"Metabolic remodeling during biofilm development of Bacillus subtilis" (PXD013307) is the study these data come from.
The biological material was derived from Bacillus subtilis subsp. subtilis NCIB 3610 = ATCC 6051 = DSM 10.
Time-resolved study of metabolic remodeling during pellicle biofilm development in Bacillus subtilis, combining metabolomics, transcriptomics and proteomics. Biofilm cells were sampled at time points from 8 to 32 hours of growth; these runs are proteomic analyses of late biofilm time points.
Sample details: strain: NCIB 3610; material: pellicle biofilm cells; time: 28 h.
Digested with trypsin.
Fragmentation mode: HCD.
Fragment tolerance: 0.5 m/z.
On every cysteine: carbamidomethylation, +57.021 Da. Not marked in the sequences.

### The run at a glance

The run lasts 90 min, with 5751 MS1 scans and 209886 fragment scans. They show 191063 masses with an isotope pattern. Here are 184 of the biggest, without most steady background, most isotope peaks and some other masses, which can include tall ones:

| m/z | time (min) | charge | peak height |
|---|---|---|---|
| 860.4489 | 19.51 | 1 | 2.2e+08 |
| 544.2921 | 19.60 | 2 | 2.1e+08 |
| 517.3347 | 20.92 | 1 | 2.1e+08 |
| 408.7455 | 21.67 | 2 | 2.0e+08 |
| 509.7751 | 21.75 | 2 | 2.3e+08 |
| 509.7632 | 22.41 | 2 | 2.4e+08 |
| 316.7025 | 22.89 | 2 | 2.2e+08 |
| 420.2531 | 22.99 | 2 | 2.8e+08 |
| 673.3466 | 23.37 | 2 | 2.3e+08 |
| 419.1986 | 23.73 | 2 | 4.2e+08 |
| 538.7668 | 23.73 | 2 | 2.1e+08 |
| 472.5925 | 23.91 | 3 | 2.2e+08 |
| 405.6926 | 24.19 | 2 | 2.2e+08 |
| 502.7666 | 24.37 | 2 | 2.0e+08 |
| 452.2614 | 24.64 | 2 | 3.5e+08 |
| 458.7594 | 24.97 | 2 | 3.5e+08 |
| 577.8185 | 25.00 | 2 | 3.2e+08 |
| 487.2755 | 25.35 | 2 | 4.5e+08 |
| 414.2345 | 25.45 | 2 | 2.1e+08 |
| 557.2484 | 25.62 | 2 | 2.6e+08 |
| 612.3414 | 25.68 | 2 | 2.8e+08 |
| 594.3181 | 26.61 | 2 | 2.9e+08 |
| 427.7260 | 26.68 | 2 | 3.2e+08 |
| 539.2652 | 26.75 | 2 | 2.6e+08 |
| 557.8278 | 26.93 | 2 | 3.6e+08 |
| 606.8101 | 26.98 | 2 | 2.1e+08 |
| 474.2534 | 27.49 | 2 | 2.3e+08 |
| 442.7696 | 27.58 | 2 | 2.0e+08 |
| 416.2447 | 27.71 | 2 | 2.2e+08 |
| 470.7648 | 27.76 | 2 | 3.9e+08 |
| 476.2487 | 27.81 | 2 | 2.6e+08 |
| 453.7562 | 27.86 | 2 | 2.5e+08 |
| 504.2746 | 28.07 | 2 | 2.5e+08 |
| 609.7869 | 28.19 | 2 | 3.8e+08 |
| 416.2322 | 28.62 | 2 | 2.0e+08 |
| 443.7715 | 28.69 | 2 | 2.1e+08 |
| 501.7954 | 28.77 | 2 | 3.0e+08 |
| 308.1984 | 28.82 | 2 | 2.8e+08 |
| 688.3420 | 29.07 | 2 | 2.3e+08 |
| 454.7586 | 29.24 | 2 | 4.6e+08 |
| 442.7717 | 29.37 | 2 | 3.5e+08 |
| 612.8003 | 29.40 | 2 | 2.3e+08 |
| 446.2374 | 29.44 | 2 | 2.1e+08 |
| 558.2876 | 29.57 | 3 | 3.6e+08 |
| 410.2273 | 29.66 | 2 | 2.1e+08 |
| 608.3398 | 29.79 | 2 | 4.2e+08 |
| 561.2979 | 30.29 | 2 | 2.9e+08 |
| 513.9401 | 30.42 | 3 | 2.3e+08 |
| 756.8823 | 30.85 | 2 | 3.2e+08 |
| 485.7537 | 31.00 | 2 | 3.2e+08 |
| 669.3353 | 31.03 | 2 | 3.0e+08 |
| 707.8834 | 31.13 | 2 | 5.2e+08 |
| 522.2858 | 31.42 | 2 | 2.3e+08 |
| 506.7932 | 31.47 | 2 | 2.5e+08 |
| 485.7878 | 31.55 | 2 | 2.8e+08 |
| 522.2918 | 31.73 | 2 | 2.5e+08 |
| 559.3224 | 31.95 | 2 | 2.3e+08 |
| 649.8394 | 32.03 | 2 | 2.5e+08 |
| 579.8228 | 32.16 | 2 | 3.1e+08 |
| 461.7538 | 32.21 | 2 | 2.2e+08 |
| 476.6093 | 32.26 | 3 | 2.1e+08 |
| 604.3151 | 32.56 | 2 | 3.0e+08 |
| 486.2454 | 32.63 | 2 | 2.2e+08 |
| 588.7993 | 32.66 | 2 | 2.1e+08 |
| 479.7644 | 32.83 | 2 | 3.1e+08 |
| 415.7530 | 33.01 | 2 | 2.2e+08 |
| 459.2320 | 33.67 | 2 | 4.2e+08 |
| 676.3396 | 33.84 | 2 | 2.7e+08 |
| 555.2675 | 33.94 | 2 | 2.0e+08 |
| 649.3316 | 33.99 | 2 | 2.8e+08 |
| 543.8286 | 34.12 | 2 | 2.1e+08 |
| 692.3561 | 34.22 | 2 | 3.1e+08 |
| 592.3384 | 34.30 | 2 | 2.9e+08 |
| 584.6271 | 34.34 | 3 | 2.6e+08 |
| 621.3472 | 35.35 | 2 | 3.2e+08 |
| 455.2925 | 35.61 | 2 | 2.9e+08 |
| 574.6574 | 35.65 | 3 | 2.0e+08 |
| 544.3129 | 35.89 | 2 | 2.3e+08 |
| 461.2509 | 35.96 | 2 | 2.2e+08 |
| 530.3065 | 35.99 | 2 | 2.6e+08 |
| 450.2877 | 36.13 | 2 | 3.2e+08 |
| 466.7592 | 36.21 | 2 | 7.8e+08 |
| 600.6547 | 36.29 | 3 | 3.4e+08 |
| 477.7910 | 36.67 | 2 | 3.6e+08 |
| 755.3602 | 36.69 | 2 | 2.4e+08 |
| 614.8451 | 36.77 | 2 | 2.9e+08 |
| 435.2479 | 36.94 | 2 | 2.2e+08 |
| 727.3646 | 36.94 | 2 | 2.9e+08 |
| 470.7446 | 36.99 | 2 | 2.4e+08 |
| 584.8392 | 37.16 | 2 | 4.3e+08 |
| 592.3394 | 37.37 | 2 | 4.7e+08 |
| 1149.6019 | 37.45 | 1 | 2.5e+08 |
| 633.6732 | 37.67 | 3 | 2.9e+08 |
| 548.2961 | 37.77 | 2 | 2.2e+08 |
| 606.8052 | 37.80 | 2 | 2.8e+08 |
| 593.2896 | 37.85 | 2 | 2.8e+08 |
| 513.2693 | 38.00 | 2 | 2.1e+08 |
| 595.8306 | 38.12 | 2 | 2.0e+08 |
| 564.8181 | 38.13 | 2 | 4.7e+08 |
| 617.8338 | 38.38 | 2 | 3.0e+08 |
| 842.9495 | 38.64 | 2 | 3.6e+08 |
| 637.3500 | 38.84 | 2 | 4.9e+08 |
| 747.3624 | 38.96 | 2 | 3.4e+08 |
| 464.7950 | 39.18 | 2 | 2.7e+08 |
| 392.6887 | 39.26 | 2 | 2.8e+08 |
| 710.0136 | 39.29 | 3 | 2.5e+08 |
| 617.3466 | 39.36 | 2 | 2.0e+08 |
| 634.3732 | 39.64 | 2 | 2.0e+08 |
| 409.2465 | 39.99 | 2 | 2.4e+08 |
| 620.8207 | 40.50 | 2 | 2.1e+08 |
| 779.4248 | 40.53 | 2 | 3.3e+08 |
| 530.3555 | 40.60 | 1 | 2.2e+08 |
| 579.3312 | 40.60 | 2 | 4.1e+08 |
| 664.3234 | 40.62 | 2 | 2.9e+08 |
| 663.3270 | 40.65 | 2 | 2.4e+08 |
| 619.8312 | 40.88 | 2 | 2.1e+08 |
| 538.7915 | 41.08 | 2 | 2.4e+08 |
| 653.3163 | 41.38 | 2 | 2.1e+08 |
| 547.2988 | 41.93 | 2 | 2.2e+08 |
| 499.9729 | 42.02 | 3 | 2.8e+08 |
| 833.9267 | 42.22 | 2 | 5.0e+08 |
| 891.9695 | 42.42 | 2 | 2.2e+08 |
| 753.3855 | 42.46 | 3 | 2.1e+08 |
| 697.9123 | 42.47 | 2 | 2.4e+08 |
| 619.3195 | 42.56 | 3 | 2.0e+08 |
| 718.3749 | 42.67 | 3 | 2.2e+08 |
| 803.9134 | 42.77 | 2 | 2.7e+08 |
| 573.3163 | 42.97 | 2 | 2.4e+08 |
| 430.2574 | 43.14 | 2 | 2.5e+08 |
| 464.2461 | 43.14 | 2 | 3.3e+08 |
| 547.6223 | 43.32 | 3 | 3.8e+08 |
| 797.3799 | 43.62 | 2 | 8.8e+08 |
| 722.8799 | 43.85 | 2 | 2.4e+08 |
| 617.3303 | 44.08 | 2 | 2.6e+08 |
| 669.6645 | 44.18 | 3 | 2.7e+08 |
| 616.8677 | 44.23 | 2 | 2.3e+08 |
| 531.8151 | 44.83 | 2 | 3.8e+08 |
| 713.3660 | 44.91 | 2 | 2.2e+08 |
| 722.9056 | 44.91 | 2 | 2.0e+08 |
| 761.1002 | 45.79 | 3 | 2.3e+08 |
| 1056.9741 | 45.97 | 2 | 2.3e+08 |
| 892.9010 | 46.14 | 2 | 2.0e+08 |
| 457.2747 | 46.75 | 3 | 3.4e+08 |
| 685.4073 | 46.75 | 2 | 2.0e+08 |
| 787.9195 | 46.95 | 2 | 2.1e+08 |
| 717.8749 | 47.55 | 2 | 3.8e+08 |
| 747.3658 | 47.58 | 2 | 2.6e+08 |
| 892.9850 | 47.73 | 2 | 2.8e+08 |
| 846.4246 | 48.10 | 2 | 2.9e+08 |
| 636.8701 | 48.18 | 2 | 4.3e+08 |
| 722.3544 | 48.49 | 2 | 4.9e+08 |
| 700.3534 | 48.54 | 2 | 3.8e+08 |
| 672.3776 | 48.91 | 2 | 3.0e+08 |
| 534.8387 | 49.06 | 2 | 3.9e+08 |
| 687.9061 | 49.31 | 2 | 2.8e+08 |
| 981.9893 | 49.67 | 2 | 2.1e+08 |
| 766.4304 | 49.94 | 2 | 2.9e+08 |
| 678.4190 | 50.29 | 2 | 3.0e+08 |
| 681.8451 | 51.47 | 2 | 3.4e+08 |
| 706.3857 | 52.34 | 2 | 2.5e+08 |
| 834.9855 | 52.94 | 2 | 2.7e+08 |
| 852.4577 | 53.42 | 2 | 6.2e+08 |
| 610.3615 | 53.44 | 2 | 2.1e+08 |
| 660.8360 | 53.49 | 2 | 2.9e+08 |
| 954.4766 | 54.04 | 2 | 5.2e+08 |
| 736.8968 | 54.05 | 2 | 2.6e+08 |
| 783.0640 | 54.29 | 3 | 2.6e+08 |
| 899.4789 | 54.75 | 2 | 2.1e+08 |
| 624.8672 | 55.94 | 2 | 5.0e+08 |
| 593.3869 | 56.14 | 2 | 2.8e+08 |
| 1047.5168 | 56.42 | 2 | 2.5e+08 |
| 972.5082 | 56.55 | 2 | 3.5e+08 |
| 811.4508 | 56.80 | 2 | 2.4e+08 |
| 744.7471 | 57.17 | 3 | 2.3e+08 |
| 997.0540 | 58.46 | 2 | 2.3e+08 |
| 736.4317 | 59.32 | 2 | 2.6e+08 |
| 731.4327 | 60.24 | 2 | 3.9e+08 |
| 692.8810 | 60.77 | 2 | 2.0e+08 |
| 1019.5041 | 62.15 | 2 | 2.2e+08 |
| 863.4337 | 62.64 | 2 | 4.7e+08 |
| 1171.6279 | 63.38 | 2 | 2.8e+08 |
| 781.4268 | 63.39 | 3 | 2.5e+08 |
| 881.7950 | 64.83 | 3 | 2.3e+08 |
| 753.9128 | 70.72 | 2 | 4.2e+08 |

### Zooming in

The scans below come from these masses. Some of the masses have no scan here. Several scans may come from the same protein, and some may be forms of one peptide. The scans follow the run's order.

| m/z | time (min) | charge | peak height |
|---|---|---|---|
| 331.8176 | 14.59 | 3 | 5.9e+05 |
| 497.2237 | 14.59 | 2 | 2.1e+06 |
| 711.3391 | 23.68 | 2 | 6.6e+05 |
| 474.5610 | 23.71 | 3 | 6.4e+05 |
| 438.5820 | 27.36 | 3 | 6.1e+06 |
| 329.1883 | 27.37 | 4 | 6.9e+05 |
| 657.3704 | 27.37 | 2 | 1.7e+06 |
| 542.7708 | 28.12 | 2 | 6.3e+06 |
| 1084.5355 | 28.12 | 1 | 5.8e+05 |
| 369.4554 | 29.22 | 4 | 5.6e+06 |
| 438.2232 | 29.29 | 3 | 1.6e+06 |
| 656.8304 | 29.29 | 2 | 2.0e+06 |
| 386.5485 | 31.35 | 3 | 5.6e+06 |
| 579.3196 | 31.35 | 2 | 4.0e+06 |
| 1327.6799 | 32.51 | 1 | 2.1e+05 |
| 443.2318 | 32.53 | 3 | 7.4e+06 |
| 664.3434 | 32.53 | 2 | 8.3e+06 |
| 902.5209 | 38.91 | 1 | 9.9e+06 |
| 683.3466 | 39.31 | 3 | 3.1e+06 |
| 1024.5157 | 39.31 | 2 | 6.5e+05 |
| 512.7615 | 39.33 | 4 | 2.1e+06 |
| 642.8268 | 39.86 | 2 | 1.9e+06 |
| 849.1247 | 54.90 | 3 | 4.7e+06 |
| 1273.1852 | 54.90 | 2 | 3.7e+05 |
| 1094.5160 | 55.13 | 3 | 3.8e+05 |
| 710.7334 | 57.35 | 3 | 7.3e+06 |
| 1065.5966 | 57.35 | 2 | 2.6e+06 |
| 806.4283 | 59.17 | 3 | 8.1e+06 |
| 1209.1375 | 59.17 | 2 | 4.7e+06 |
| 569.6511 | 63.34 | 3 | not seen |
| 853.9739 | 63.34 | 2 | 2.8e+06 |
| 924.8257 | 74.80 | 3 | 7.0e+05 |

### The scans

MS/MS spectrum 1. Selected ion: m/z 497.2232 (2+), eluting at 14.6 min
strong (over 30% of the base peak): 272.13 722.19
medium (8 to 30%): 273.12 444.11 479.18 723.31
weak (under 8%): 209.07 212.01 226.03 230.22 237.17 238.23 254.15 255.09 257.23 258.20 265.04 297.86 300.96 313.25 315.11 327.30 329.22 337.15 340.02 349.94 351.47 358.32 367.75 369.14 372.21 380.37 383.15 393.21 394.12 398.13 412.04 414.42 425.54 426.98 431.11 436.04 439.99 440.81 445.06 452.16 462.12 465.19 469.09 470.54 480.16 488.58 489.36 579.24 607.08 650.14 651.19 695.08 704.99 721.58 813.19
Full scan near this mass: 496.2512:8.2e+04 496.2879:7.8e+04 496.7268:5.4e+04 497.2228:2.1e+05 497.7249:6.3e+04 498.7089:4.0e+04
Fragment annotation:
y2 272.13
b6 722.19
y2-H2O 254.15
y3-H2O 369.14
b6 isotope 723.31
Interpretation: YDDGRDPR [fairly high, 90%]
From: Putative pyruvate, phosphate dikinase regulatory protein (yqfL, P54470)

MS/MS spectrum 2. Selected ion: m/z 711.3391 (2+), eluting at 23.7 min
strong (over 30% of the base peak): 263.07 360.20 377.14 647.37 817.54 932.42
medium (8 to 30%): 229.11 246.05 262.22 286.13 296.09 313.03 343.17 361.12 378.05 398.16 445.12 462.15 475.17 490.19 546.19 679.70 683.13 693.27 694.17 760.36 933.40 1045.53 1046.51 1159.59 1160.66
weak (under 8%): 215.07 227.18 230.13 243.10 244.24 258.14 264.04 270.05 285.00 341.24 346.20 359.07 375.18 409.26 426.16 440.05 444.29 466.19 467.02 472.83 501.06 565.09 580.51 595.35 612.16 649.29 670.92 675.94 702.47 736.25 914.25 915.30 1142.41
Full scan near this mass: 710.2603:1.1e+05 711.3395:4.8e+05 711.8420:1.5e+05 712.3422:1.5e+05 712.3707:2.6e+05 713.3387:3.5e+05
Fragment annotation:
y3 360.20
y4 475.17
y5 546.19
y6 647.37
y7 760.36
y8 817.54
y8++ 409.26
y9 932.42
y10 1045.53
y11 1159.59
y11++ 580.51
b2 263.07
b3 377.14
b4 490.19
y2-NH3 286.13
y3-NH3 343.17
b2-NH3 246.05
b3-H2O 359.07
a4 462.15
p-H2O++ 702.47
y3 isotope 361.12
b3 isotope 378.05
y9 isotope 933.40
y10 isotope 1046.51
y11 isotope 1160.66
Interpretation: DM[+15.9949]NIDGITADGKR [high, 99%]
From: Aminopeptidase AmpS (ampS, P39762)

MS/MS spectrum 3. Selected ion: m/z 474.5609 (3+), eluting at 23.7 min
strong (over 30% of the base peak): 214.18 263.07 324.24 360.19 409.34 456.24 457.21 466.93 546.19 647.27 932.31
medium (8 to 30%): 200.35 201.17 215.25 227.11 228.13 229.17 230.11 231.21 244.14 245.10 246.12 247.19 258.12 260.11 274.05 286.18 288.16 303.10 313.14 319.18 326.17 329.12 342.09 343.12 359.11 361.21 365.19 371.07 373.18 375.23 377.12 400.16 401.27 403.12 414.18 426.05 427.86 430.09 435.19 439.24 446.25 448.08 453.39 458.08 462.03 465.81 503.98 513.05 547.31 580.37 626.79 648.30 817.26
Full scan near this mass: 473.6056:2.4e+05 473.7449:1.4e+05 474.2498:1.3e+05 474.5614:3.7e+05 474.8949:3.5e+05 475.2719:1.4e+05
Same neutral mass as scan 2, in a different charge state and at about the same time. Shared peaks include scan 2's b3, y3, y5, y6, y8, y8++, y9 and y11++.
Fragment annotation:
y2 303.10
y3 360.19
y5 546.19
y6 647.27
y6++ 324.24
y8 817.26
y8++ 409.34
y9 932.31
y9++ 466.93
y11++ 580.37
b2 263.07
b3 377.12
b3-H2O 359.11
y3 isotope 361.21
y5 isotope 547.31
y6 isotope 648.30
Interpretation: DM[+15.9949]NIDGITADGKR [high, 99%]
From: Aminopeptidase AmpS (ampS, P39762)

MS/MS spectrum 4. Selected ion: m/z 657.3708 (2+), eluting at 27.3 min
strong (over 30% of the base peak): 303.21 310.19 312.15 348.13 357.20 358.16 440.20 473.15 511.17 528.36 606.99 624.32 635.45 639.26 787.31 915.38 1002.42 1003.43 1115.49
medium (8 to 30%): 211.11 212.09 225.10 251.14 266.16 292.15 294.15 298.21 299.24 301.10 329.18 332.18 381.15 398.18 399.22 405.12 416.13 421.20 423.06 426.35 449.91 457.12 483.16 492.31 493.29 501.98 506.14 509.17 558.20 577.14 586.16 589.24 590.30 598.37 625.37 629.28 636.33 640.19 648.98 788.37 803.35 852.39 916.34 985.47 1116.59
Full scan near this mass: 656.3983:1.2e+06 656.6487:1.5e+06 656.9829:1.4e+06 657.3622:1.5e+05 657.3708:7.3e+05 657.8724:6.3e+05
Fragment annotation:
y2 303.21
y3 440.20
y4 511.17
y5 624.32
y6 787.31
y7 915.38
y8 1002.42
y9 1115.49
y9++ 558.20
y10++ 606.99
b3 312.15
b7 803.35
b3-H2O 294.15
b4-H2O 381.15
b5-H2O 509.17
y5 isotope 625.37
y6 isotope 788.37
y7 isotope 916.34
y8 isotope 1003.43
y9 isotope 1116.59
Interpretation: TPLSQYLAHKR [high, 99%]
From: Putative pyruvate, phosphate dikinase regulatory protein (yqfL, P54470)

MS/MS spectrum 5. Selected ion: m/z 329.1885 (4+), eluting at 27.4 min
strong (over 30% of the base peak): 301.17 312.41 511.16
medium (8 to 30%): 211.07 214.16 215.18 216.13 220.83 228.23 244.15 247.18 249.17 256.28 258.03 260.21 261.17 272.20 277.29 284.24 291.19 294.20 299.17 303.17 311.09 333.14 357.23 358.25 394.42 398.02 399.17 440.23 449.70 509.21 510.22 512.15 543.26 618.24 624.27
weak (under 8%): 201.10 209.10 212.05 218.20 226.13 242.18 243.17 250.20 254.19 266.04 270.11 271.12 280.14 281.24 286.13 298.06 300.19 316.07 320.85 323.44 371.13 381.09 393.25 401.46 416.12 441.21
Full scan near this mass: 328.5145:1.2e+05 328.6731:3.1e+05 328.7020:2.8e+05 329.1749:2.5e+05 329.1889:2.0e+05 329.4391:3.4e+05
Same neutral mass as scan 4, in a different charge state and at about the same time. Recurring here: that scan's y2, y3, y4 and y5.
Fragment annotation:
y2 303.17
y3 440.23
y4 511.16
y5 624.27
y6++ 394.42
b4 399.17
b3-H2O 294.20
a3 284.24
y5++ or b3 312.41
y3 isotope 441.21
y4 isotope 512.15
Interpretation: TPLSQYLAHKR [high, 99%]
From: Putative pyruvate, phosphate dikinase regulatory protein (yqfL, P54470)

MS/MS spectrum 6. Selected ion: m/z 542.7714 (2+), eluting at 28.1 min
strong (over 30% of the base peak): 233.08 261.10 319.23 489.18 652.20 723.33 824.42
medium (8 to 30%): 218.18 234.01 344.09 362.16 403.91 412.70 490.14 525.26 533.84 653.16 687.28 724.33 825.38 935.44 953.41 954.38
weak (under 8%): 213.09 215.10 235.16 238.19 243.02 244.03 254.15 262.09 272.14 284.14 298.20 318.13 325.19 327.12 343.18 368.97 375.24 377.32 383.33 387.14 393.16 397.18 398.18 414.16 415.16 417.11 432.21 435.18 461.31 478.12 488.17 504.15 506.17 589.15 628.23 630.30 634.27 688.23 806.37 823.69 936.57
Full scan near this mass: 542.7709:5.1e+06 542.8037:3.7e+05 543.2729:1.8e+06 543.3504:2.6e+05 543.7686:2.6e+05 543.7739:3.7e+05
Fragment annotation:
y2 218.18
y3 319.23
y4 432.21
y5 489.18
y6 652.20
y7 723.33
y8 824.42
y8++ 412.70
y9 953.41
b2 261.10
b3 362.16
y4-H2O 414.16
y6-H2O 634.27
y8-H2O 806.37
y8-H2O++ 403.91
y9-H2O 935.44
b2-H2O 243.02
b3-H2O 344.09
a2 233.08
p-H2O++ 533.84
y5 isotope 490.14
y7 isotope 724.33
y8 isotope 825.38
y9-H2O isotope 936.57
y9 isotope 954.38
Interpretation: METAYGLTAK [high, 99%]
From: Putative pyruvate, phosphate dikinase regulatory protein (yqfL, P54470)

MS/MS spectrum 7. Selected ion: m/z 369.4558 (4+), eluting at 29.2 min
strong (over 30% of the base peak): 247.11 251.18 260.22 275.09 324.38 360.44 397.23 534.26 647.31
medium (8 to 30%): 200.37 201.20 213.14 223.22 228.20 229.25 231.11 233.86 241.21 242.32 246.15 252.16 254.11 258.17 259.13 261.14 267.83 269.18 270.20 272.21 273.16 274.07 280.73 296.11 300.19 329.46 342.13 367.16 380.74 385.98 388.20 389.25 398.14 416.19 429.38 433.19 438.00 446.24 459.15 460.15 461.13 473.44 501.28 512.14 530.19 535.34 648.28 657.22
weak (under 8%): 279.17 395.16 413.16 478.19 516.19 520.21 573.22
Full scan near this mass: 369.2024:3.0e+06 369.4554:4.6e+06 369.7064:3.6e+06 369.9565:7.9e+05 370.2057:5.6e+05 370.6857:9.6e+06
Fragment annotation:
y2 260.22
y3 397.23
y4 534.26
y5 647.31
y5++ 324.38
y6++ 380.74
y7++ 438.00
y8++ 473.44
b3 300.19
b5 530.19
y3 isotope 398.14
y4 isotope 535.34
y5 isotope 648.28
Interpretation: AVEETANIIHHLK [high, 99%]
From: Putative pyruvate, phosphate dikinase regulatory protein (yqfL, P54470)

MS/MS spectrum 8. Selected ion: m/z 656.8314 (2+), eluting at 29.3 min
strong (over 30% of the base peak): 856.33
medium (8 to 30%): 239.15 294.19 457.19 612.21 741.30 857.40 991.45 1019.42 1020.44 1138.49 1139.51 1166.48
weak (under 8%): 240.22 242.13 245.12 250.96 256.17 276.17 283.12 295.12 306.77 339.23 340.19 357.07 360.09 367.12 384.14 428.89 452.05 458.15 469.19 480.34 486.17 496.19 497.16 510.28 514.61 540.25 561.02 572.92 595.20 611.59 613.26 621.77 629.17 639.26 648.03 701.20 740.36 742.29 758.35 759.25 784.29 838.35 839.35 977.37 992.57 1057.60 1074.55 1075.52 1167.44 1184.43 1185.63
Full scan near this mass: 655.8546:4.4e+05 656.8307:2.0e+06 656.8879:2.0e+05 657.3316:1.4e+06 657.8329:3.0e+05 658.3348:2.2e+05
Fragment annotation:
y2 294.19
y3 457.19
y5 701.20
b2 256.17
b3 384.14
b4 497.16
b5 612.21
b6 741.30
b7 856.33
b8 1019.42
b9 1166.48
y2-H2O 276.17
b2-NH3 239.15
b3-NH3 367.12
b4-NH3 480.34
b5-NH3 595.20
b7-H2O 838.35
a4 469.19
a8 991.45
a9 1138.49
y3 isotope 458.15
b5 isotope 613.26
b6 isotope 742.29
b7 isotope 857.40
b8 isotope 1020.44
b9 isotope 1167.44
Interpretation: VRQLDEDYFK [high, 99%]
From: Putative pyruvate, phosphate dikinase regulatory protein (yqfL, P54470)

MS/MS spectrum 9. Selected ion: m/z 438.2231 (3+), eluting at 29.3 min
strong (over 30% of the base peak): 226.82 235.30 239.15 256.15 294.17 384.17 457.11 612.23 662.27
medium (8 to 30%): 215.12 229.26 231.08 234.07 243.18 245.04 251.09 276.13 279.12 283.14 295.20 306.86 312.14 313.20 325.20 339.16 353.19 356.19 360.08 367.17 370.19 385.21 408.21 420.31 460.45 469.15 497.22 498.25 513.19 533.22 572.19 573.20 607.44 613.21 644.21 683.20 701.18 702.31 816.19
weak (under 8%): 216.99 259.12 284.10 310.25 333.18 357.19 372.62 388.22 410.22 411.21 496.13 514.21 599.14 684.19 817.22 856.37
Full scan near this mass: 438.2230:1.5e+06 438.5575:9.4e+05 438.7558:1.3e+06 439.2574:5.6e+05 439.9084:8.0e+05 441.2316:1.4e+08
The same neutral mass as scan 8, in a different charge state and at about the same time. Shared peaks include scan 8's b2, b3, b4, b5, b7, y2, y3 and y5.
Fragment annotation:
y2 294.17
y3 457.11
y3++ 229.26
y4 572.19
y5 701.18
y6 816.19
y9++ 607.44
b2 256.15
b3 384.17
b4 497.22
b5 612.23
b5++ 306.86
b7 856.37
a3 356.19
b3 isotope 385.21
y4 isotope 573.20
b5 isotope 613.21
y5 isotope 702.31
y6 isotope 817.22
Interpretation: VRQLDEDYFK [high, 99%]
From: Putative pyruvate, phosphate dikinase regulatory protein (yqfL, P54470)

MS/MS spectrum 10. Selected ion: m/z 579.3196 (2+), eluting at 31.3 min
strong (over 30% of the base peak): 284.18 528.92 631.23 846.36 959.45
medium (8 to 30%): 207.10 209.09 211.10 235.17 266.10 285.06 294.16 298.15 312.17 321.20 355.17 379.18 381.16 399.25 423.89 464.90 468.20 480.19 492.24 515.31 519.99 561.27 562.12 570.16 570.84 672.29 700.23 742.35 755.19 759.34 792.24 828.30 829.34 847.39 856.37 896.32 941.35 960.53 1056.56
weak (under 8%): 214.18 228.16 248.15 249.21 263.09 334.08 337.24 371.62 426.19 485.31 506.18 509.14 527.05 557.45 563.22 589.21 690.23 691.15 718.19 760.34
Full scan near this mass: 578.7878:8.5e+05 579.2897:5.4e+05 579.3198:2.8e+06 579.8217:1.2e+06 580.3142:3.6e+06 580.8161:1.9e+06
Compared with scan 5, this peptide measures about 156.10 Da lighter. Recurring here: scan 5's b4. Moved by the same mass: that scan's y4 to 355.17 (y3 here), y5 to 468.20 (y4 here).
Fragment annotation:
y3 355.17
y4 468.20
y5 631.23
y6 759.34
y7 846.36
y7++ 423.89
y8 959.45
y8++ 480.19
y9 1056.56
y9++ 528.92
b3 312.17
b4 399.25
b6 690.23
b9++ 506.18
y2-H2O 266.10
y3-H2O 337.24
y6-NH3 742.35
b3-H2O 294.16
b4-H2O 381.16
b5-H2O 509.14
b6-H2O 672.29
b8-H2O 856.37
y2 or a3 284.18
p-H2O++ 570.16
y6 isotope 760.34
y7 isotope 847.39
y8 isotope 960.53
Interpretation: TPLSQYLAHK [high, 99%]
From: Putative pyruvate, phosphate dikinase regulatory protein (yqfL, P54470)

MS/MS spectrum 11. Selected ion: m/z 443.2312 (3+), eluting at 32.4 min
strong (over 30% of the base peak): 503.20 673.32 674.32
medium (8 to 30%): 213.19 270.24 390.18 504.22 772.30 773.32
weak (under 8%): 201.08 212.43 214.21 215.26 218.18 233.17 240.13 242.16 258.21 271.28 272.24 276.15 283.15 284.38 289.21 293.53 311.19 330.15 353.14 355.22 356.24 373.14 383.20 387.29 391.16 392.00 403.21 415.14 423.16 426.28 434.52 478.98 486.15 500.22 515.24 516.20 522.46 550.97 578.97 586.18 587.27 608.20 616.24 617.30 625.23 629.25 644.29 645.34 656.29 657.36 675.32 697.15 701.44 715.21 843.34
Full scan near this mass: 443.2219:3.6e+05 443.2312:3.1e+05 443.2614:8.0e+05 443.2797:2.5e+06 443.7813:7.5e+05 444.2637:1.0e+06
Fragment annotation:
y2 276.15
y3 423.16
y4 586.18
b2 242.16
b4 500.22
Interpretation: IKEELEYFEK [fairly high, 90%]
From: Putative pyruvate, phosphate dikinase regulatory protein (yqfL, P54470)

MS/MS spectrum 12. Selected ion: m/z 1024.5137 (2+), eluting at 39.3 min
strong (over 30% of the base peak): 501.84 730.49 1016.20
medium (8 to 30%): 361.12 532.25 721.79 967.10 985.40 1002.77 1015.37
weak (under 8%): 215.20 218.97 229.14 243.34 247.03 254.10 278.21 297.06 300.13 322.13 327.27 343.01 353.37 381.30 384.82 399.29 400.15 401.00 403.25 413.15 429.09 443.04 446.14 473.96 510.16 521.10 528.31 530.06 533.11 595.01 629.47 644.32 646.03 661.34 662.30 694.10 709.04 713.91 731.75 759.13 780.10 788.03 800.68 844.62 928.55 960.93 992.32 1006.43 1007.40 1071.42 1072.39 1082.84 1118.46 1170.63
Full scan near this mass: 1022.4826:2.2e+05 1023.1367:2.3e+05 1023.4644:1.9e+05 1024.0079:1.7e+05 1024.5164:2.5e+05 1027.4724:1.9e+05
Fragment annotation:
y2 322.13
y4 532.25
y5 661.34
y13++ 730.49
y17++ 967.10
b2 247.03
b3 361.12
y5-NH3 644.32
y8-NH3 985.40
y10-H2O 1170.63
b3-H2O 343.01
a2 218.97
a4 446.14
y13-H2O++ or y13-NH3++ 721.79
p-H2O++ 1015.37
y4 isotope 533.11
y5 isotope 662.30
Interpretation: DMNIDGITADGKREPIFR [high, 99%]
From: Aminopeptidase AmpS (ampS, P39762)

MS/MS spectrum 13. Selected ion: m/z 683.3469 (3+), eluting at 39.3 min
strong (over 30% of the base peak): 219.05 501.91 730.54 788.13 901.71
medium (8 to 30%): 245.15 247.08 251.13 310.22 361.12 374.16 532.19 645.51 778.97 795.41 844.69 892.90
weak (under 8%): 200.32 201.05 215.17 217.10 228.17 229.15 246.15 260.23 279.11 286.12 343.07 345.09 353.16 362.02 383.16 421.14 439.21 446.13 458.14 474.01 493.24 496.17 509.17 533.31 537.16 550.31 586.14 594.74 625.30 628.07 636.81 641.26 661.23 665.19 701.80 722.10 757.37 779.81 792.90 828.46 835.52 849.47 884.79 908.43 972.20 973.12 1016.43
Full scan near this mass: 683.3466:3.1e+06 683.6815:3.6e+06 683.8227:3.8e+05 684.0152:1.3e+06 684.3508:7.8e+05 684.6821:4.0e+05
The same neutral mass as scan 12, in a different charge state and at about the same time. Recurring here: that scan's b2, b3, y4, y5 and y13++.
Fragment annotation:
y4 532.19
y5 661.23
y8++ 501.91
y11++ 645.51
y13++ 730.54
y14++ 788.13
y15++ 844.69
y16++ 901.71
b2 247.08
b3 361.12
y14-H2O++ 778.97
b3-H2O 343.07
a2 219.05
y16-H2O++ or y16-NH3++ 892.90
b3 isotope 362.02
y4 isotope 533.31
Interpretation: DMNIDGITADGKREPIFR [high, 99%]
From: Aminopeptidase AmpS (ampS, P39762)

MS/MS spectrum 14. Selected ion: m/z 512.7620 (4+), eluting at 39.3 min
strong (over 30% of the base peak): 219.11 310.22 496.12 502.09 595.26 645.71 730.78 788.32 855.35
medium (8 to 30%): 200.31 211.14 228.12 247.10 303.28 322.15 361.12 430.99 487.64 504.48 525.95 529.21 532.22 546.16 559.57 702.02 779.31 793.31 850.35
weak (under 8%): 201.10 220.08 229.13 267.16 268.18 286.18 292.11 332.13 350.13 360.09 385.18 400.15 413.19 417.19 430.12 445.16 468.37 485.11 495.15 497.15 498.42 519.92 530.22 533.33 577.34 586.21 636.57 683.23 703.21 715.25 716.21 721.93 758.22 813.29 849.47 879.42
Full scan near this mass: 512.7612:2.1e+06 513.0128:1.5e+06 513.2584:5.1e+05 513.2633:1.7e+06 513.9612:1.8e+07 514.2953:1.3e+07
The same neutral mass as scan 13, in a different charge state and at about the same time. Shared peaks include scan 13's b2, b3, y4, y8++, y11++, y13++ and y14++.
Fragment annotation:
y2 322.15
y4 532.22
y8++ 502.09
y9++ 559.57
y10++ 595.26
y11++ 645.71
y12++ 702.02
y13++ 730.78
y13+++ 487.64
y14++ 788.32
y14+++ 525.95
b2 247.10
b3 361.12
y3-H2O 417.19
a2 219.11
y11+++ or b8++ 430.99
y4 isotope 533.33
Interpretation: DMNIDGITADGKREPIFR [high, 99%]
From: Aminopeptidase AmpS (ampS, P39762)

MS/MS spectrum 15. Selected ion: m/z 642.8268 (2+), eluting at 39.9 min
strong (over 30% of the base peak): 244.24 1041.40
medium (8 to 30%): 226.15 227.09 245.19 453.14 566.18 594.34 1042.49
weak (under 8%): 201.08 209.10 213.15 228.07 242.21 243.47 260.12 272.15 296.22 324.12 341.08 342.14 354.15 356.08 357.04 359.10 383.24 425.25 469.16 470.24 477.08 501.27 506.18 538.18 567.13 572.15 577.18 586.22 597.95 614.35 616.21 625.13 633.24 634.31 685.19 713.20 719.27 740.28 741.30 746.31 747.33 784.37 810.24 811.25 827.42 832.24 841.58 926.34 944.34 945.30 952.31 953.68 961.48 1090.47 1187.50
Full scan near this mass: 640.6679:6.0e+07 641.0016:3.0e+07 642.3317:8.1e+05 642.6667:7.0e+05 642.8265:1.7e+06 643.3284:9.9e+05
Fragment annotation:
y2 244.24
y3 359.10
y5 572.15
y6 719.27
y8 961.48
y9 1090.47
y10 1187.50
y10++ 594.34
b3 324.12
b4 453.14
b5 566.18
b6 713.20
b7 827.42
b8 926.34
b9 1041.40
y2-H2O 226.15
y3-H2O 341.08
b7-NH3 810.24
a5 538.18
b5 isotope 567.13
b9 isotope 1042.49
Interpretation: PPEELFNVDPK [high, 99%]
From: Putative pyruvate, phosphate dikinase regulatory protein (yqfL, P54470)

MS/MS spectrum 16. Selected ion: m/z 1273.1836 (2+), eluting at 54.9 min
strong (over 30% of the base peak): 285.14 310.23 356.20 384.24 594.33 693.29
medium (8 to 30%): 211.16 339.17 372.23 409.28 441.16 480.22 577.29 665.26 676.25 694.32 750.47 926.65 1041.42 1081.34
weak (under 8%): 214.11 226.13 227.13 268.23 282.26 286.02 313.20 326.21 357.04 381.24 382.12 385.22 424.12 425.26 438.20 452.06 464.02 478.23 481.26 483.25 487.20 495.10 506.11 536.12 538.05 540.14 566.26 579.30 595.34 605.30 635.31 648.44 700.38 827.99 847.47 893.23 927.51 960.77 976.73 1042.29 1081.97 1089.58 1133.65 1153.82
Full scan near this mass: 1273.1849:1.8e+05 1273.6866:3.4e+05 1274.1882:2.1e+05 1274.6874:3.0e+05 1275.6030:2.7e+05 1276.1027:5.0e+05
Fragment annotation:
y3 372.23
y4 487.20
y6 700.38
y7 847.47
y9 1089.58
b3 285.14
b4 384.24
b5 481.26
b6 594.33
b7 693.29
b11 1133.65
b3-NH3 268.23
b6-NH3 577.29
b7-NH3 676.25
a4 356.20
a6 566.26
b4 isotope 385.22
b6 isotope 595.34
b7 isotope 694.32
Interpretation: VANVPIVPEVDPPEELFNVDPKK [high, 98%]
From: Putative pyruvate, phosphate dikinase regulatory protein (yqfL, P54470)

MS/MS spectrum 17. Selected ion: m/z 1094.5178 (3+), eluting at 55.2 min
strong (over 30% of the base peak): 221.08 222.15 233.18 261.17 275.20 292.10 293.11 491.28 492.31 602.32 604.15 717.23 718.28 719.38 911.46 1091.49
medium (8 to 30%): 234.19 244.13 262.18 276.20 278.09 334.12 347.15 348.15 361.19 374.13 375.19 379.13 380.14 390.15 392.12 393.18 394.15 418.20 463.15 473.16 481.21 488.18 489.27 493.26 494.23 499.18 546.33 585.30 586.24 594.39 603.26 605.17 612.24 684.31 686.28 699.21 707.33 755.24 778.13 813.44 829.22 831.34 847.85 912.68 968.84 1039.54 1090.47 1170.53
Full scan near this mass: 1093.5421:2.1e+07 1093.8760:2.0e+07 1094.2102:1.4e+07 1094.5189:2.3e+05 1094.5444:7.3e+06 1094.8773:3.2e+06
Fragment annotation:
y2 261.17
y3 375.19
b3 347.15
b9 1091.49
b9++ 546.33
b17++ 968.84
b19++ 1090.47
y2-NH3 244.13
Interpretation: MNTYHPFSLTTPSTLMIQDWAQTNQNNK [fairly high, 90%]
From: Purine nucleoside phosphorylase YlmD (ylmD, O31726)

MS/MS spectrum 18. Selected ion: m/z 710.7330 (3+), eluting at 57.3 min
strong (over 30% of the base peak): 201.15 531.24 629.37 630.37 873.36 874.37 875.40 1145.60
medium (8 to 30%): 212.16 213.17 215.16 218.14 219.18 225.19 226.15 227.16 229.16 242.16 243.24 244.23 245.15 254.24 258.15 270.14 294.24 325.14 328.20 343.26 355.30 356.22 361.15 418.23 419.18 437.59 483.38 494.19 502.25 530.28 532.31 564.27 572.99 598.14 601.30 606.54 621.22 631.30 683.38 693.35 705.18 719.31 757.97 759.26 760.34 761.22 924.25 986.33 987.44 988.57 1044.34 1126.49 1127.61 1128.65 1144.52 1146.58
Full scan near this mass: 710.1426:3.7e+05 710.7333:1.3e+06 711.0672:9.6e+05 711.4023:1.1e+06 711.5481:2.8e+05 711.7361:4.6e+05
Fragment annotation:
y2 218.14
y4 418.23
y5 531.24
y6 630.37
y7 759.26
y18++ 987.44
b2 270.14
b4 530.28
a2 242.16
a4 502.25
a5 601.30
y9++ or b8++ 494.19
y11++ or b10++ 572.99
b7 or y8 873.36
b10 or y11 1144.52
y5 isotope 532.31
y6 isotope 631.30
y7 isotope 760.34
Interpretation: RIPYVEDIGTINEVISLAK [high, 99%]
From: Putative pyruvate, phosphate dikinase regulatory protein (yqfL, P54470)

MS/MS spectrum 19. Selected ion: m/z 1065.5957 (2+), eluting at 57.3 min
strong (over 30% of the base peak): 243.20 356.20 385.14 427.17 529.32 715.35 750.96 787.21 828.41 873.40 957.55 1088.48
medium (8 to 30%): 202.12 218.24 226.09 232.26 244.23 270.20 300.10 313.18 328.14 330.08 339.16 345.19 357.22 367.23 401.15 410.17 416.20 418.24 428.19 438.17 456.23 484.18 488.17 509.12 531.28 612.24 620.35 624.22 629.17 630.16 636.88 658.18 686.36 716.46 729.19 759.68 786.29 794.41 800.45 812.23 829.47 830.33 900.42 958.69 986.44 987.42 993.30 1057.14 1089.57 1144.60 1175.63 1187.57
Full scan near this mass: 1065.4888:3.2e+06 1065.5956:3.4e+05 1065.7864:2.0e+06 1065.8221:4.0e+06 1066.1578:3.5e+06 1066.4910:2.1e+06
Same neutral mass as scan 18, at another charge and at about the same time. Shared peaks include that scan's b2, y2, y4 and y5.
Fragment annotation:
y2 218.24
y4 418.24
y5 531.28
b2 270.20
b3 367.23
b13++ 750.96
y3-H2O 313.18
y4-NH3 401.15
b5-NH3 612.24
a3 339.16
y8 or b7 873.40
b8 or y9 986.44
y11 or b10 1144.60
Interpretation: RIPYVEDIGTINEVISLAK [high, 99%]
From: Putative pyruvate, phosphate dikinase regulatory protein (yqfL, P54470)

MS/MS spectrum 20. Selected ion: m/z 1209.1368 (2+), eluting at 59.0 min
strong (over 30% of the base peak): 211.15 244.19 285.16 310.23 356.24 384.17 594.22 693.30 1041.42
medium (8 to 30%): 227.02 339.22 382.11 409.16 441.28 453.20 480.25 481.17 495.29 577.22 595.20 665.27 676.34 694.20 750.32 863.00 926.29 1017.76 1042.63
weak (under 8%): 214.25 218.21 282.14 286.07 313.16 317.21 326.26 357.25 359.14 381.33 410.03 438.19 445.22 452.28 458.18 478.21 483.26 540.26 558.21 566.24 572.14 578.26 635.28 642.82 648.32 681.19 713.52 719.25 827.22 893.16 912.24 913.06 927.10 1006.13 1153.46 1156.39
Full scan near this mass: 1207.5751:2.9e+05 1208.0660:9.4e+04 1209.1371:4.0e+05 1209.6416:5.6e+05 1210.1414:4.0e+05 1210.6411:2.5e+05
Relative to scan 16, the neutral mass is about 128.09 Da lighter. Recurring here: scan 16's b3, b4, b5, b6 and b7. Moved by the same mass: that scan's y3 to 244.19 (y2 here), y4 to 359.14 (y3 here), y6 to 572.14 (y5 here), y7 to 719.25 (y6 here).
Fragment annotation:
y2 244.19
y3 359.14
y4 458.18
y5 572.14
y6 719.25
y11++ 642.82
y13++ 750.32
y15++ 863.00
y18++ 1017.76
b3 285.16
b4 384.17
b5 481.17
b6 594.22
b7 693.30
y2-NH3 227.02
y4-NH3 441.28
b6-NH3 577.22
b7-NH3 676.34
a4 356.24
a5 453.20
a6 566.24
a7 665.27
b6-NH3 isotope 578.26
b6 isotope 595.20
b7 isotope 694.20
Interpretation: VANVPIVPEVDPPEELFNVDPK [high, 99%]
From: Putative pyruvate, phosphate dikinase regulatory protein (yqfL, P54470)

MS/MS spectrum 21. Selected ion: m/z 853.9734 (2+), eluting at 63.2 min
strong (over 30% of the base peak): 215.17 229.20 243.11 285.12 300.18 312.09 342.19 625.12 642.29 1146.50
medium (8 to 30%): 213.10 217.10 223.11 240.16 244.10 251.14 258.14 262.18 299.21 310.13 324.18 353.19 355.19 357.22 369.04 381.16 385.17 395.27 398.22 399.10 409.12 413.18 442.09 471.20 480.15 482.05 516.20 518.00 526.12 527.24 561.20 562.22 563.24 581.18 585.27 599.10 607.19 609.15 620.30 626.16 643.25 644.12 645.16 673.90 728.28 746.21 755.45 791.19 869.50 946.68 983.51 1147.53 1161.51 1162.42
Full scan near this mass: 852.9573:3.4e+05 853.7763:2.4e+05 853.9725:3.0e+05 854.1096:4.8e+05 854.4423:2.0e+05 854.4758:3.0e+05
Fragment annotation:
y2 262.18
y5 585.27
y6 642.29
y7 755.45
y9 983.51
y10 1146.50
b3 285.12
b4 398.22
b5 561.20
y4-NH3 471.20
b4-NH3 381.16
y6 isotope 643.25
y10 isotope 1147.53
Interpretation: ANVLYYDIIGPLIDK [high, 99%]
From: Putative pyruvate, phosphate dikinase regulatory protein (yqfL, P54470)

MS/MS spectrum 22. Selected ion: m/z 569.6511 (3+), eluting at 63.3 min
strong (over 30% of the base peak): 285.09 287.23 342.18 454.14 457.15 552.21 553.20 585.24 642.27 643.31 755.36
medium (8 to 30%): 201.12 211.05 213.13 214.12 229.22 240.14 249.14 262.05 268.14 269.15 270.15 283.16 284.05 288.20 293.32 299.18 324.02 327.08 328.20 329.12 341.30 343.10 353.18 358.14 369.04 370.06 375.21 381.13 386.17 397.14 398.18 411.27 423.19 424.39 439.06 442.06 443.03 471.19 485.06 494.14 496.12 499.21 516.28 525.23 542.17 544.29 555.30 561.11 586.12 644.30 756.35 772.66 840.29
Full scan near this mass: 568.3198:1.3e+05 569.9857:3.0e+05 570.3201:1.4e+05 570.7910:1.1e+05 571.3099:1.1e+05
The same neutral mass as scan 21, in a different charge state and at about the same time. Shared peaks include that scan's b3, b4, b5, y2, y5, y6 and y7.
Fragment annotation:
y2 262.05
y3 375.21
y5 585.24
y6 642.27
y7 755.36
b3 285.09
b4 398.18
b5 561.11
y3-NH3 358.14
y4-NH3 471.19
b4-NH3 381.13
y5 isotope 586.12
y6 isotope 643.31
y7 isotope 756.35
Interpretation: ANVLYYDIIGPLIDK [high, 99%]
From: Putative pyruvate, phosphate dikinase regulatory protein (yqfL, P54470)

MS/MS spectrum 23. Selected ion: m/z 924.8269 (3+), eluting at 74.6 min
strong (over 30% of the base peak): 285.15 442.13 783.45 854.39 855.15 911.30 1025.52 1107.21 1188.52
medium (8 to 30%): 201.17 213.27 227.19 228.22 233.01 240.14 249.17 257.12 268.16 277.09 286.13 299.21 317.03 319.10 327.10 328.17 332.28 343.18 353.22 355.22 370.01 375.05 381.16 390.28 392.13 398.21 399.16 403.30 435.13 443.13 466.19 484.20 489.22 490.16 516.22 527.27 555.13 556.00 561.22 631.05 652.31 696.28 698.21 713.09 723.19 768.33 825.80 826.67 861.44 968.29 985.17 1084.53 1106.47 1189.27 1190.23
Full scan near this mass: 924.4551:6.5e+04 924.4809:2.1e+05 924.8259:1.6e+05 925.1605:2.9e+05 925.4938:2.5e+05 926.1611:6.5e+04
Against scan 21, the neutral mass is about 1065.53 Da heavier. Shared peaks include scan 21's b3, b4 and b5.
Fragment annotation:
y3 319.10
y5 489.22
y6 652.31
y10 1084.53
y15++ 825.80
y16++ 854.39
y17++ 911.30
y20++ 1106.47
y21++ 1188.52
b3 285.15
b4 398.21
b5 561.22
y2-NH3 201.17
b3-NH3 268.16
b4-NH3 381.16
a3 257.12
y7 or b13++ 723.19
b18++ or y19++ 1025.52
Interpretation: ANVLYYDIIGPLIDKMETAYGLTAK [fairly high, 90%]
From: Putative pyruvate, phosphate dikinase regulatory protein (yqfL, P54470)

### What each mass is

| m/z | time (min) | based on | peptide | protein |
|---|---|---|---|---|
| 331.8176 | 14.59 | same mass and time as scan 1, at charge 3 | YDDGRDPR | yqfL |
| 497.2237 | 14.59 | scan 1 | YDDGRDPR | yqfL |
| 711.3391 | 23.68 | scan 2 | DM[+15.9949]NIDGITADGKR | ampS |
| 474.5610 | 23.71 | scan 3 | DM[+15.9949]NIDGITADGKR | ampS |
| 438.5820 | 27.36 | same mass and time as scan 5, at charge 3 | TPLSQYLAHKR | yqfL |
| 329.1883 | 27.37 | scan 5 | TPLSQYLAHKR | yqfL |
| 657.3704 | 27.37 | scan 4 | TPLSQYLAHKR | yqfL |
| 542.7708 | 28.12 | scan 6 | METAYGLTAK | yqfL |
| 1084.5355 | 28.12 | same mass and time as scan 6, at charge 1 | METAYGLTAK | yqfL |
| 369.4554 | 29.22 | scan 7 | AVEETANIIHHLK | yqfL |
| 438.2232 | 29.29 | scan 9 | VRQLDEDYFK | yqfL |
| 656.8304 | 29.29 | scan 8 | VRQLDEDYFK | yqfL |
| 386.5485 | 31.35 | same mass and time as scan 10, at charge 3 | TPLSQYLAHK | yqfL |
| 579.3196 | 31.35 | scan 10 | TPLSQYLAHK | yqfL |
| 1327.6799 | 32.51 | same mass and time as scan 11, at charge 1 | IKEELEYFEK | yqfL |
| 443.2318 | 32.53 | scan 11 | IKEELEYFEK | yqfL |
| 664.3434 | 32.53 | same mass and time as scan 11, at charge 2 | IKEELEYFEK | yqfL |
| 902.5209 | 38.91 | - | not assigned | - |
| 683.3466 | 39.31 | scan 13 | DMNIDGITADGKREPIFR | ampS |
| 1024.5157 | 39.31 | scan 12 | DMNIDGITADGKREPIFR | ampS |
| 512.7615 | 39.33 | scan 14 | DMNIDGITADGKREPIFR | ampS |
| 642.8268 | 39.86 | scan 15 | PPEELFNVDPK | yqfL |
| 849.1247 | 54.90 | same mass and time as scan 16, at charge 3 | VANVPIVPEVDPPEELFNVDPKK | yqfL |
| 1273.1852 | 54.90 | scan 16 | VANVPIVPEVDPPEELFNVDPKK | yqfL |
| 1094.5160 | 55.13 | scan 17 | MNTYHPFSLTTPSTLMIQDWAQTNQNNK | ylmD |
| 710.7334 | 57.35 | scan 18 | RIPYVEDIGTINEVISLAK | yqfL |
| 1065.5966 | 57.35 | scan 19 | RIPYVEDIGTINEVISLAK | yqfL |
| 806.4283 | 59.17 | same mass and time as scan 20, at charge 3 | VANVPIVPEVDPPEELFNVDPK | yqfL |
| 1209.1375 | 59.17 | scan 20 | VANVPIVPEVDPPEELFNVDPK | yqfL |
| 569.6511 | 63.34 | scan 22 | ANVLYYDIIGPLIDK | yqfL |
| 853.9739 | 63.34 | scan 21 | ANVLYYDIIGPLIDK | yqfL |
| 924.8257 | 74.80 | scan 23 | ANVLYYDIIGPLIDKMETAYGLTAK | yqfL |

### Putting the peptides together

- Scans 1, 4, 5, 6, 7, 8, 9, 10, 11, 15, 16, 18, 19, 20, 21, 22 and 23: 13 peptides of Putative pyruvate, phosphate dikinase regulatory protein (yqfL, P54470). These scans cover residues 39-57, 83-107, 113-122, 133-140, 158-168, 171-193, 229-238 and 254-266 of its 270 residues.
- Scans 2, 3, 12, 13 and 14: 2 peptides of Aminopeptidase AmpS (ampS, P39762). These scans cover residues 387-404 of its 410 residues.